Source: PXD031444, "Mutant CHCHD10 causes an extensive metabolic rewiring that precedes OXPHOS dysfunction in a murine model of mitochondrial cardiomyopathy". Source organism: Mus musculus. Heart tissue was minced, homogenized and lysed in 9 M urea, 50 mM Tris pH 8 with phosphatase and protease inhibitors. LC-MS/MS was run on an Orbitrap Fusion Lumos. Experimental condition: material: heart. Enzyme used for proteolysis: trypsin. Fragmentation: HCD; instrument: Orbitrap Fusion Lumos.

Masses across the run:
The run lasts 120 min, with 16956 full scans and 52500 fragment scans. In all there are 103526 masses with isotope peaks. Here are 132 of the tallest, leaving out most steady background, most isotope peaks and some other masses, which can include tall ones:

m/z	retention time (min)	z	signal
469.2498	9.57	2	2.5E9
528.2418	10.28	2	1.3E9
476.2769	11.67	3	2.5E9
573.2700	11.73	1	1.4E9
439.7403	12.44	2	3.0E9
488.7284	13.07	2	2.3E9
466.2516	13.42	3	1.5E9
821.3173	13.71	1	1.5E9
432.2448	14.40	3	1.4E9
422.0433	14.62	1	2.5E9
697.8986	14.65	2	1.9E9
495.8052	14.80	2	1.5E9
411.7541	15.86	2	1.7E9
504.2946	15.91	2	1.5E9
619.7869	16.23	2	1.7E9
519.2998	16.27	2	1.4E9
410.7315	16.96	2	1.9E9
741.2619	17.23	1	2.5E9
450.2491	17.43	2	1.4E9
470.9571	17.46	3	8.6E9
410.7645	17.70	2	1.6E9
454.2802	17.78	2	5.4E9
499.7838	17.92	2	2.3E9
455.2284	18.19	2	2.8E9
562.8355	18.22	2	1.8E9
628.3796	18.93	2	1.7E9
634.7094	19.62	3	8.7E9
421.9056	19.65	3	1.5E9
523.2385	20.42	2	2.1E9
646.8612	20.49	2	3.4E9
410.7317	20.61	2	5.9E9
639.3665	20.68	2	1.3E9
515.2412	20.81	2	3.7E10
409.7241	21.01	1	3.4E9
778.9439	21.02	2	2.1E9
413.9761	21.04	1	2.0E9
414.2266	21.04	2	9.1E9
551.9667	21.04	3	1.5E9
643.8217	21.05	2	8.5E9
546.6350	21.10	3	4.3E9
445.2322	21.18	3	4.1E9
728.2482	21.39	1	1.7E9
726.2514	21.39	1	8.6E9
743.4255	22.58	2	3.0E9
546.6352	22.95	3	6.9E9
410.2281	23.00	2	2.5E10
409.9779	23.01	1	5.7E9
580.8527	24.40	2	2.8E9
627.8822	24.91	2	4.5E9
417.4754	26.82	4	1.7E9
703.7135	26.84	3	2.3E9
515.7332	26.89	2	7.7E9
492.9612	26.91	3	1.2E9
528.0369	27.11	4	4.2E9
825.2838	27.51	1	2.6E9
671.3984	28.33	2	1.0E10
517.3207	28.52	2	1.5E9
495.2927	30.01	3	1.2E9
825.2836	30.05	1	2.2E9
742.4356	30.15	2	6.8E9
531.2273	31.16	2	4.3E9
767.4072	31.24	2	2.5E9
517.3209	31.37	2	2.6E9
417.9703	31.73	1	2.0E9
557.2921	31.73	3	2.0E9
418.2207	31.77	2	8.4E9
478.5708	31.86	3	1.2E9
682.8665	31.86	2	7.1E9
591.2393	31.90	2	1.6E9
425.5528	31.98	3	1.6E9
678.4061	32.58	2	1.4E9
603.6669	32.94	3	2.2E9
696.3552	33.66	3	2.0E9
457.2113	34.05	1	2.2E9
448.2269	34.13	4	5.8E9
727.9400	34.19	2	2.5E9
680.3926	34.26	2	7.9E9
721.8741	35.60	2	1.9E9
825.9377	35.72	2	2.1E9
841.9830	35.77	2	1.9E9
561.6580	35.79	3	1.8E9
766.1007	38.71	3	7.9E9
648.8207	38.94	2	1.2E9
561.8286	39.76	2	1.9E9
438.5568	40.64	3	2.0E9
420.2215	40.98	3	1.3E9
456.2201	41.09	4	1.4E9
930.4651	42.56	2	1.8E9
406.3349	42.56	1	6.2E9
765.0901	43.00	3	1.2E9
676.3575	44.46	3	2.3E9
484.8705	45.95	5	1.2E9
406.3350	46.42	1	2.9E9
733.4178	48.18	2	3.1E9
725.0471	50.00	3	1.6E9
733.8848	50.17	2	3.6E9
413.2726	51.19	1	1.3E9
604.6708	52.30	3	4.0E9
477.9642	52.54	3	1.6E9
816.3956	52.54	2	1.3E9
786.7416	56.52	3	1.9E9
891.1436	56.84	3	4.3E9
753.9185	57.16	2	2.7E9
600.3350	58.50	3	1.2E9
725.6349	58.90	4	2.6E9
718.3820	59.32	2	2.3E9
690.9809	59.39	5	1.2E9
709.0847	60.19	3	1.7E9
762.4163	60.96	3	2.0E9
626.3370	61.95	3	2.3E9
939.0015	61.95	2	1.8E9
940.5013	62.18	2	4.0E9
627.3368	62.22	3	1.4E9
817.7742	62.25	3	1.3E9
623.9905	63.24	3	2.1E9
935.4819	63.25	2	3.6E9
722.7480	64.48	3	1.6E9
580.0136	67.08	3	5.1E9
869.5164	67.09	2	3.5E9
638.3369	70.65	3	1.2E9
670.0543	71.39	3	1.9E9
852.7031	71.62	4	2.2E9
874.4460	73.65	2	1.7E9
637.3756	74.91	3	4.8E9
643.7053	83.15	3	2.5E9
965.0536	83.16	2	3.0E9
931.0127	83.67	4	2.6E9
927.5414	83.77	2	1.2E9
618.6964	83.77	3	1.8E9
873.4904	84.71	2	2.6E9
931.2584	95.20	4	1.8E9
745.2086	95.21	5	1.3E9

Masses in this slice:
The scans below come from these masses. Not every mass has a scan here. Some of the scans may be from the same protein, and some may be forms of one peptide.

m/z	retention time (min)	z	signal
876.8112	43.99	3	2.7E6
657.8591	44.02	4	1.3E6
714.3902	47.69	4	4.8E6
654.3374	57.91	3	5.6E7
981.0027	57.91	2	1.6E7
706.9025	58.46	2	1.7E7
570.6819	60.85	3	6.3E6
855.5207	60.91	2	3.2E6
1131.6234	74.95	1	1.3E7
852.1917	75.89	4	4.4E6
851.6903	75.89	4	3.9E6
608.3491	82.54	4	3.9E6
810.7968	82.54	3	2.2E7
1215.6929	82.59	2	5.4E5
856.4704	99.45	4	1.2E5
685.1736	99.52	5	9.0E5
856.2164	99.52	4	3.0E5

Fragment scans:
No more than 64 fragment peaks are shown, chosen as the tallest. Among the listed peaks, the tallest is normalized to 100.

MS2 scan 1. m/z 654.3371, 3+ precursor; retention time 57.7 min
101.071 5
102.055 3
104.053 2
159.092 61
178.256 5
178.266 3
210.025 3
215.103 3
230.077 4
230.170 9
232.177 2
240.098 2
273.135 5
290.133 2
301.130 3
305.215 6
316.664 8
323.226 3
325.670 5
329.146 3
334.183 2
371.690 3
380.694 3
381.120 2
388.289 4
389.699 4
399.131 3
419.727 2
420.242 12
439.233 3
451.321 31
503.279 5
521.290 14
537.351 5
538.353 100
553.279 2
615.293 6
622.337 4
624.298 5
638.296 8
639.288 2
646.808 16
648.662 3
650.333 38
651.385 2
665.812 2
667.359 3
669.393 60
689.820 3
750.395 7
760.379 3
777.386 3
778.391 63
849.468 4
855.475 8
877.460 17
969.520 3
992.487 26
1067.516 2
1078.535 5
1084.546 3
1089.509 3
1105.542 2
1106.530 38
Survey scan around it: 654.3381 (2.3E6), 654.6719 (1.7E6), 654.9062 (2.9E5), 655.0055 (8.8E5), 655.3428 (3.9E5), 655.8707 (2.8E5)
Putative peptide: [+304.2071]-DTEQVDNWMSK[+304.2071] - 0.99
Source protein: Spectrin alpha chain, non-erythrocytic 1 (Sptan1, P16546)
Peaks accounted for: {"Imm-Q": 101.071, "Imm-E": 102.055, "Imm-M": 104.053, "Imm-W": 159.092, "VD internal": 215.103, "DN internal": 230.077, "NW-CO internal": 273.135, "NW internal": 301.130, "whole tag": 305.215, "VDN internal": 329.146, "y4-NH3++": 419.727, "b1": 420.242, "y1": 451.321, "b2-H2O": 503.279, "b2": 521.290, "y2": 538.353, "a3": 622.337, "prec-NH3+++": 648.662, "b3": 650.333, "y3-H2O": 651.385, "y3": 669.393, "a4": 750.395, "b4-H2O": 760.379, "b4": 778.391, "a5": 849.468, "y4": 855.475, "b5": 877.460, "y5": 969.520, "b6": 992.487, "y6-NH3": 1067.516, "a7": 1078.535, "y6": 1084.546, "b7-NH3": 1089.509, "b7": 1106.530}

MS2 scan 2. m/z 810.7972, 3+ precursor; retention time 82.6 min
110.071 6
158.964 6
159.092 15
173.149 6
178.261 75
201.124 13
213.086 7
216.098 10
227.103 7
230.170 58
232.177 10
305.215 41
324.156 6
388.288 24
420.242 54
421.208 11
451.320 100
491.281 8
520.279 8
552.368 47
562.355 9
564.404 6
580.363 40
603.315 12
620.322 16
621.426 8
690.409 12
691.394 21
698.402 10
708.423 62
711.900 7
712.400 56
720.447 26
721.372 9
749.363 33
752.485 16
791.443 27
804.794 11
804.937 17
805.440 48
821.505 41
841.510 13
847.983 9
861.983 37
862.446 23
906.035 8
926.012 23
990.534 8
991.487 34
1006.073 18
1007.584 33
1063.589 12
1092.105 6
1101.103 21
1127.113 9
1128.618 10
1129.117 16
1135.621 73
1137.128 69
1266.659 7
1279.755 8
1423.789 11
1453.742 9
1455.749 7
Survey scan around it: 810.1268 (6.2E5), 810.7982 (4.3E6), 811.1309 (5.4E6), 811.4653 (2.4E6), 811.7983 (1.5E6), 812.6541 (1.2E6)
Putative peptide: [+304.2071]-DAEELEK[+304.2071]WIQEK[+304.2071] - 0.99
Source protein: Spectrin alpha chain, non-erythrocytic 1 (Sptan1, P16546)
Peaks accounted for: {"Imm-W": 159.092, "whole tag": 305.215, "b1": 420.242, "y1": 451.320, "b2": 491.281, "y2-H2O": 562.355, "y2": 580.363, "b3": 620.322, "y3-H2O": 690.409, "y3-NH3": 691.394, "y3": 708.423, "b7++": 712.400, "y6++": 720.447, "a4": 721.372, "b4": 749.363, "prec-H2O+++": 804.794, "b8++": 805.440, "y4": 821.505, "y8++": 841.510, "b9++": 861.983, "b5": 862.446, "y9++": 906.035, "b10++": 926.012, "b11++": 990.534, "b6": 991.487, "y11++": 1006.073, "y5": 1007.584, "b7": 1423.789}

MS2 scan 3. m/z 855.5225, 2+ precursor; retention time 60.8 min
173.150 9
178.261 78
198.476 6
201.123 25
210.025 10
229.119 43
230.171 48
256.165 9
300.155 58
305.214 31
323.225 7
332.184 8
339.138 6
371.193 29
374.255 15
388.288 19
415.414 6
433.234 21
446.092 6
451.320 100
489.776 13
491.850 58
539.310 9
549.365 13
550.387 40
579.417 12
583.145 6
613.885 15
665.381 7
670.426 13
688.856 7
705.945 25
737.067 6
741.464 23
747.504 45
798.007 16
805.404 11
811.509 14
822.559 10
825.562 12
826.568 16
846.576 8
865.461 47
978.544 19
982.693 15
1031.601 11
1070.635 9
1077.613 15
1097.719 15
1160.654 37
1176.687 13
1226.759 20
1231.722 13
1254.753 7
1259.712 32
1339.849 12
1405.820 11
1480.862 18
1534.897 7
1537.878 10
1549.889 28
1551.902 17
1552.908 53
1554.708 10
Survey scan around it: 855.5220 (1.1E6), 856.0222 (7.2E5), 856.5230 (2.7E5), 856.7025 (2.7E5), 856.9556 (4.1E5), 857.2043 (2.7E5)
Putative peptide: DLAALEDK[+304.2071]VK[+304.2071] - 0.99
Source protein: Spectrin alpha chain, non-erythrocytic 1 (Sptan1, P16546)
Peaks accounted for: {"a2": 201.123, "b2": 229.119, "LAA internal": 256.165, "b3": 300.155, "whole tag": 305.214, "b4": 371.193, "y1": 451.320, "y2": 550.387, "y5++": 613.885, "y6++": 670.426, "y7++": 705.945, "y8++": 741.464, "y9++": 798.007, "y3": 982.693, "y4": 1097.719, "b8": 1160.654, "y5": 1226.759, "a9": 1231.722, "b9": 1259.712, "y6": 1339.849}

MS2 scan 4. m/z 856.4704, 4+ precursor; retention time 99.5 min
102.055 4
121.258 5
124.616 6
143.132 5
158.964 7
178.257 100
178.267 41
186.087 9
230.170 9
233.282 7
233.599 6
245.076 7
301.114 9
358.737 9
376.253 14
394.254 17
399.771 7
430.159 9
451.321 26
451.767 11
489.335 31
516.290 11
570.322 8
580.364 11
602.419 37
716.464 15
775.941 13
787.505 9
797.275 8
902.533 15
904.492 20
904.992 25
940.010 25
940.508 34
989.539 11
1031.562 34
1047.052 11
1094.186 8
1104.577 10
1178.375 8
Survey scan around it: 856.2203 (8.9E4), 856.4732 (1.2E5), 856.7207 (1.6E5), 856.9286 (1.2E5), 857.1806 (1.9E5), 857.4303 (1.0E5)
Putative peptide: [+304.2071]-ALINADELANDVAGAEALLDRHQEHK[+304.2071] picked at isotope +1 - 0.75 / [+304.2071]-ALINADELAN[+0.9840]DVAGAEALLDRHQEHK[+304.2071] - 0.15
The 1 Da shift has two readings: isotope or deamidation.
Source protein: Spectrin alpha chain, non-erythrocytic 1 (Sptan1, P16546)
Peaks accounted for, taking the likeliest candidate: {"Imm-E": 102.055, "NAD internal": 301.114, "b1": 376.253, "NADE internal": 430.159, "y1": 451.321, "b2": 489.335, "b3": 602.419, "b4": 716.464, "y10++": 775.941, "b5": 787.505, "b6": 902.533, "y13++": 904.492, "y13++ M+1": 904.992, "y14++": 940.010, "y14++ M+1": 940.508, "y15++": 989.539, "b7": 1031.562, "y16++": 1047.052}

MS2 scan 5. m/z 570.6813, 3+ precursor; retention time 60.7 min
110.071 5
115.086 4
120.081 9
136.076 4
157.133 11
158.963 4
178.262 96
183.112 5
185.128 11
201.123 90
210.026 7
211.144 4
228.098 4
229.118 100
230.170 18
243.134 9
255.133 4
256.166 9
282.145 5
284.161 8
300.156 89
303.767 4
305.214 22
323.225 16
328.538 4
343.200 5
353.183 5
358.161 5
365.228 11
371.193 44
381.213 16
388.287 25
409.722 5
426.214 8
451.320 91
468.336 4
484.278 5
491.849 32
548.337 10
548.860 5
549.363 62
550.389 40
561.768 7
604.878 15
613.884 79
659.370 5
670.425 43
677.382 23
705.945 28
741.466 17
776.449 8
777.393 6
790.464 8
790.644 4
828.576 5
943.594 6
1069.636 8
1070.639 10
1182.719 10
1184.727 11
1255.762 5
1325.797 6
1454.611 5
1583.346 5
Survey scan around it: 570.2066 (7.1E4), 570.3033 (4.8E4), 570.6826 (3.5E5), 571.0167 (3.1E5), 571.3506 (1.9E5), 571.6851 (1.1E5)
The same neutral mass as scan 3, at another charge and at about the same time. Recurring here: that scan's b3, b4, y1, y2, y5++, y6++, y7++ and y8++.
Putative peptide: DLAALEDK[+304.2071]VK[+304.2071] - 0.99
Source protein: Spectrin alpha chain, non-erythrocytic 1 (Sptan1, P16546)
Peaks accounted for: {"LA-CO internal": 157.133, "LA internal": 185.128, "a2": 201.123, "b2": 229.118, "LE internal": 243.134, "LAA internal": 256.166, "b3-H2O": 282.145, "b3": 300.156, "whole tag": 305.214, "a4": 343.200, "b4-H2O": 353.183, "LED internal": 358.161, "b4": 371.193, "y1": 451.320, "b5": 484.278, "y3++": 491.849, "DK[+304.2071] internal": 548.337, "y4++": 549.363, "y2": 550.389, "y5-H2O++": 604.878, "y5++": 613.884, "EDK[+304.2071]-H2O internal": 659.370, "y6++": 670.425, "EDK[+304.2071] internal": 677.382, "y7++": 705.945, "y8++": 741.466, "EDK[+304.2071]V internal": 776.449, "LEDK[+304.2071] internal": 790.464}

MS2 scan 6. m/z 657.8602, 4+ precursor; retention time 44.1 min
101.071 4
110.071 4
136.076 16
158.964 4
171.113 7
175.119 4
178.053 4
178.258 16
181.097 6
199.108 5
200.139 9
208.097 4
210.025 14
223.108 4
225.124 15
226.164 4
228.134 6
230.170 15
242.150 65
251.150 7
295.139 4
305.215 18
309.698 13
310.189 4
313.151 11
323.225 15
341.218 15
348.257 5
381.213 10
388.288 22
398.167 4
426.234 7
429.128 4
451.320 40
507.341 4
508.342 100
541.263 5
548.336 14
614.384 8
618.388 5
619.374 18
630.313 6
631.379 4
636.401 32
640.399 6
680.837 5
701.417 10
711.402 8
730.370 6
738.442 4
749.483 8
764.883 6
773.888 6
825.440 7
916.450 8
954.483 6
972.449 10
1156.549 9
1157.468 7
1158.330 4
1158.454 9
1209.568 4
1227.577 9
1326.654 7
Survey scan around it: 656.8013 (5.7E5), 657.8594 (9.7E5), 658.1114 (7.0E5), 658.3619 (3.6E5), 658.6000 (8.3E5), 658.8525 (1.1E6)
Putative peptide: LQVASDENYK[+304.2071]DPTNLQGK[+304.2071] - 0.90
Source protein: Spectrin alpha chain, non-erythrocytic 1 (Sptan1, P16546)
Peaks accounted for: {"Imm-Q": 101.071, "Imm-Y": 136.076, "VA internal": 171.113, "PT-H2O internal": 181.097, "PT internal": 199.108, "QV-CO internal": 200.139, "b2-NH3": 225.124, "y1++": 226.164, "QV internal": 228.134, "b2": 242.150, "PTN-H2O internal": 295.139, "whole tag": 305.215, "y3-NH3++": 310.189, "PTN internal": 313.151, "b3": 341.218, "PTNL internal": 426.234, "y1": 451.320, "y2": 508.342, "K[+304.2071]D internal": 548.336, "y3-H2O": 618.388, "y3-NH3": 619.374, "y3": 636.401, "YK[+304.2071]D internal": 711.402, "y4": 749.483, "NYK[+304.2071]D internal": 825.440}

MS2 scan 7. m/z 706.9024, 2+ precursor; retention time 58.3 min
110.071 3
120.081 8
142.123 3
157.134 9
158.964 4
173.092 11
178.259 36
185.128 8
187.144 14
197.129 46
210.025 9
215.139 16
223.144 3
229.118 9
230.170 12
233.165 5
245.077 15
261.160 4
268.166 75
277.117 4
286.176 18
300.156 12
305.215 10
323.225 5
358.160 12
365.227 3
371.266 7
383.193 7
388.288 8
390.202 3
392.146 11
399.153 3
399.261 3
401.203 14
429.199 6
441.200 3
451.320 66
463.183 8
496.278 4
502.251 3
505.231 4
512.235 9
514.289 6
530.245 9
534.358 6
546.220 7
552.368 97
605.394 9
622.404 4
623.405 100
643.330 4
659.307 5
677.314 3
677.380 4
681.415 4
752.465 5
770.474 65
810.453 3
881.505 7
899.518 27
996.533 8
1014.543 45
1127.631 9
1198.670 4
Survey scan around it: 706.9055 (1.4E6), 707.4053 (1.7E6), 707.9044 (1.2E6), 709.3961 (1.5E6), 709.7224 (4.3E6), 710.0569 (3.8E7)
Putative peptide: ITALDEFATK[+304.2071] - 0.99
Source protein: Spectrin alpha chain, non-erythrocytic 1 (Sptan1, P16546)
Peaks accounted for: {"Imm-F": 120.081, "AL-CO internal": 157.134, "TA internal": 173.092, "AL internal": 185.128, "a2": 187.144, "b2-H2O": 197.129, "b2": 215.139, "LD internal": 229.118, "DE internal": 245.077, "b3-H2O": 268.166, "EF internal": 277.117, "b3": 286.176, "ALD internal": 300.156, "whole tag": 305.215, "LDE internal": 358.160, "a4": 371.266, "DEF internal": 392.146, "b4": 399.261, "TALD internal": 401.203, "ALDE internal": 429.199, "y1": 451.320, "DEFA internal": 463.183, "b5-H2O": 496.278, "LDEF internal": 505.231, "b5": 514.289, "y2-H2O": 534.358, "y2": 552.368, "y3-H2O": 605.394, "y3": 623.405, "b6": 643.330, "y4-H2O": 752.465, "y4": 770.474, "y5-H2O": 881.505, "y5": 899.518, "y6-H2O": 996.533, "y6": 1014.543, "y7": 1127.631, "y8": 1198.670}

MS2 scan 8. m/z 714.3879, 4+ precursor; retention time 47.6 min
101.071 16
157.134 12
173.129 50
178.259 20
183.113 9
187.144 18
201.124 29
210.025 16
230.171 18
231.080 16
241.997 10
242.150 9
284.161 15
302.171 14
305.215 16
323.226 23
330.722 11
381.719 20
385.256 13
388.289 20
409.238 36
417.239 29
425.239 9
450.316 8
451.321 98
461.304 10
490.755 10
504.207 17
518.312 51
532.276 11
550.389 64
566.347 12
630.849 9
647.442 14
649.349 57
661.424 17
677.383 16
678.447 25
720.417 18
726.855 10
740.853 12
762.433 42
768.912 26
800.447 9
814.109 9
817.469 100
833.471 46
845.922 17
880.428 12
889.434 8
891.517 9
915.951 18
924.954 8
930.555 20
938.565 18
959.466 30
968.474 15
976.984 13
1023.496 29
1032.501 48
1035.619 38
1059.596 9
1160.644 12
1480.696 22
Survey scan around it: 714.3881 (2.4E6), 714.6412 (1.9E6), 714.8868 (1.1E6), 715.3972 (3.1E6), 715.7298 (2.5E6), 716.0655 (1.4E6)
Putative peptide: ALC[+57.0215]AEADRLQQSHPLSASQIQVK[+304.2071] - 0.90
Source protein: Spectrin alpha chain, non-erythrocytic 1 (Sptan1, P16546)
Peaks accounted for: {"Imm-Q": 101.071, "a2": 157.134, "whole tag": 305.215, "y1": 451.321, "y2": 550.389, "y3-NH3": 661.424, "y3": 678.447, "b13++": 740.853, "b15++": 845.922, "b16-H2O++": 880.428, "b16++": 889.434, "b17-H2O++": 915.951, "b17++": 924.954, "b18-H2O++": 959.466, "b18++": 968.474, "b19-H2O++": 1023.496, "b19++": 1032.501, "b13": 1480.696}

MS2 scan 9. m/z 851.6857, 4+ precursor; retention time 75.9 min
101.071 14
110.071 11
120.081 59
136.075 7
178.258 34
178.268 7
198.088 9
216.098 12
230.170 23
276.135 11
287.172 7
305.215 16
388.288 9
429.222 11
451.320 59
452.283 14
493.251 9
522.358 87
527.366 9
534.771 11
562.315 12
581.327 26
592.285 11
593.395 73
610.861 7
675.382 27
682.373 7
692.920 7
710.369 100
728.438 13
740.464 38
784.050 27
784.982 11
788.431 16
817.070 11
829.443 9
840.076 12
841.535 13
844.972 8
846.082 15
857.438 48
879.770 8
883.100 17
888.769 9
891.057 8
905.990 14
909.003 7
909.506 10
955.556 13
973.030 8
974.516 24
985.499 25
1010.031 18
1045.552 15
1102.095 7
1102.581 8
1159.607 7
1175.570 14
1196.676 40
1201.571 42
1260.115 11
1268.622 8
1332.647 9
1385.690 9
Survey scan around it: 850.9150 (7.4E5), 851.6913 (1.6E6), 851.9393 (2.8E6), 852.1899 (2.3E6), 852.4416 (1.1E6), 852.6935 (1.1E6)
Putative peptide: [+304.2071]-FEEFQTDLAAHEERVNEVSQFAAK[+304.2071] - 0.90
Source protein: Spectrin alpha chain, non-erythrocytic 1 (Sptan1, P16546)
Peaks accounted for: {"Imm-Q": 101.071, "Imm-H": 110.071, "Imm-F": 120.081, "SQ-H2O internal": 198.088, "SQ internal": 216.098, "FQ internal": 276.135, "whole tag": 305.215, "y1": 451.320, "b1": 452.283, "y2": 522.358, "b2": 581.327, "y3": 593.395, "a3": 682.373, "b3": 710.369, "y4": 740.464, "b17+++": 784.050, "b18+++": 817.070, "a4": 829.443, "b19+++": 846.082, "b4": 857.438, "b20+++": 888.769, "y13++": 905.990, "y6": 955.556, "y14++": 974.516, "b5": 985.499, "y15++": 1010.031, "y16++": 1045.552, "y17++": 1102.095, "y18++": 1159.607, "b17++": 1175.570, "b7": 1201.571, "b19-NH3++": 1260.115, "b19++": 1268.622, "b20++": 1332.647, "b9": 1385.690}

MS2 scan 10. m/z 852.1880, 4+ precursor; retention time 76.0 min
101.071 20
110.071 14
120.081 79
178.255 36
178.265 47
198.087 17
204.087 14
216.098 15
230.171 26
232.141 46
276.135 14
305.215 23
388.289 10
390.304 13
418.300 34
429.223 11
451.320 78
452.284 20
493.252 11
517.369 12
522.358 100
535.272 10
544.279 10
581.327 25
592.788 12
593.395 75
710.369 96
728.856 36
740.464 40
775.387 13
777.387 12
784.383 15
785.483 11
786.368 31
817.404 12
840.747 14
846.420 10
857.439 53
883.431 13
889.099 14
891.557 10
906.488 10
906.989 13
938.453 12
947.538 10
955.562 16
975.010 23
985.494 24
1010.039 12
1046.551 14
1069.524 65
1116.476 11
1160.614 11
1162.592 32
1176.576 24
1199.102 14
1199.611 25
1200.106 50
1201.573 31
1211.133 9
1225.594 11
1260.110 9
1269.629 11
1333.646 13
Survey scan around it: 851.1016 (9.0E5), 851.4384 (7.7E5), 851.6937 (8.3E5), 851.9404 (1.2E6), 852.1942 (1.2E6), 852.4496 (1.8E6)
Putative peptide: [+304.2071]-FEEFQTDLAAHEERVN[+0.9840]EVSQFAAK[+304.2071] picked at isotope +1 - 0.90
Source protein: Spectrin alpha chain, non-erythrocytic 1 (Sptan1, P16546)
Peaks accounted for: {"Imm-Q": 101.071, "Imm-H": 110.071, "Imm-F": 120.081, "SQ-H2O internal": 198.087, "SQ internal": 216.098, "FQ internal": 276.135, "whole tag": 305.215, "y1": 451.320, "b1": 452.284, "y2": 522.358, "b2": 581.327, "y3": 593.395, "b3": 710.369, "y4": 740.464, "b17+++": 784.383, "b18+++": 817.404, "b19+++": 846.420, "b4": 857.439, "b20+++": 889.099, "y13++": 906.488, "y13++ M+1": 906.989, "y6": 955.562, "y14++": 975.010, "b5": 985.494, "b6-NH3": 1069.524, "b7": 1201.573, "b18++": 1225.594, "b19-H2O++": 1260.110}

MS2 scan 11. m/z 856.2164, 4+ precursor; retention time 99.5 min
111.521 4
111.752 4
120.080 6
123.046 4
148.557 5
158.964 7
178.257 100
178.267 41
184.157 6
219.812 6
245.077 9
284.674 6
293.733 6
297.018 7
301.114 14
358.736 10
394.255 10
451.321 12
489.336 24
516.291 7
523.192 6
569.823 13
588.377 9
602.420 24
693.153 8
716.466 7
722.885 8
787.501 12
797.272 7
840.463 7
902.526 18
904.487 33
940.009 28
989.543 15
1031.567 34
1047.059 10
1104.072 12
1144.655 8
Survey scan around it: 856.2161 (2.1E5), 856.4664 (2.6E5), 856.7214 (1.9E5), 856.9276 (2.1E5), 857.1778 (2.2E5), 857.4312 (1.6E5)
Putative peptide: [+304.2071]-ALINADELANDVAGAEALLDRHQEHK[+304.2071] - 0.99
Source protein: Spectrin alpha chain, non-erythrocytic 1 (Sptan1, P16546)
Peaks accounted for: {"DE internal": 245.077, "NAD internal": 301.114, "y1": 451.321, "b2": 489.336, "y6++": 569.823, "y2": 588.377, "b3": 602.420, "b4": 716.466, "b5": 787.501, "y11++": 840.463, "b6": 902.526, "y13++": 904.487, "y14++": 940.009, "y15++": 989.543, "b7": 1031.567, "y16++": 1047.059, "y17++": 1104.072, "b8": 1144.655}

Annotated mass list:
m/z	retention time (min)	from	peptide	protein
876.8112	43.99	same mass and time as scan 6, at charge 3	LQVASDENYK[+304.2071]DPTNLQGK[+304.2071]	Sptan1
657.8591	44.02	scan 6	LQVASDENYK[+304.2071]DPTNLQGK[+304.2071]	Sptan1
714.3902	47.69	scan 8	ALC[+57.0215]AEADRLQQSHPLSASQIQVK[+304.2071]	Sptan1
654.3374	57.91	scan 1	[+304.2071]-DTEQVDNWMSK[+304.2071]	Sptan1
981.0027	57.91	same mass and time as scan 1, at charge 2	[+304.2071]-DTEQVDNWMSK[+304.2071]	Sptan1
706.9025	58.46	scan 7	ITALDEFATK[+304.2071]	Sptan1
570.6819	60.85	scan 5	DLAALEDK[+304.2071]VK[+304.2071]	Sptan1
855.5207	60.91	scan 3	DLAALEDK[+304.2071]VK[+304.2071]	Sptan1
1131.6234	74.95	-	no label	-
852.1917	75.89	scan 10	[+304.2071]-FEEFQTDLAAHEERVN[+0.9840]EVSQFAAK[+304.2071] picked at isotope +1	Sptan1
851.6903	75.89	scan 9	[+304.2071]-FEEFQTDLAAHEERVNEVSQFAAK[+304.2071]	Sptan1
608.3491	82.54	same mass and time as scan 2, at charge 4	[+304.2071]-DAEELEK[+304.2071]WIQEK[+304.2071]	Sptan1
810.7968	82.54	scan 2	[+304.2071]-DAEELEK[+304.2071]WIQEK[+304.2071]	Sptan1
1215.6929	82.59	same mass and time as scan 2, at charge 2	[+304.2071]-DAEELEK[+304.2071]WIQEK[+304.2071]	Sptan1
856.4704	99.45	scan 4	[+304.2071]-ALINADELANDVAGAEALLDRHQEHK[+304.2071] picked at isotope +1 (uncertain)	Sptan1
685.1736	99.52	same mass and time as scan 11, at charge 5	[+304.2071]-ALINADELANDVAGAEALLDRHQEHK[+304.2071]	Sptan1
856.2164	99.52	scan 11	[+304.2071]-ALINADELANDVAGAEALLDRHQEHK[+304.2071]	Sptan1

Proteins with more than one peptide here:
- Scans 1, 2, 3, 4, 5, 6, 7, 8, 9, 10 and 11: 8 peptides of Spectrin alpha chain, non-erythrocytic 1 (Sptan1, P16546). These scans cover residues 52-81, 191-214, 303-335, 382-407, 475-485 and 523-532 of its 2472 residues.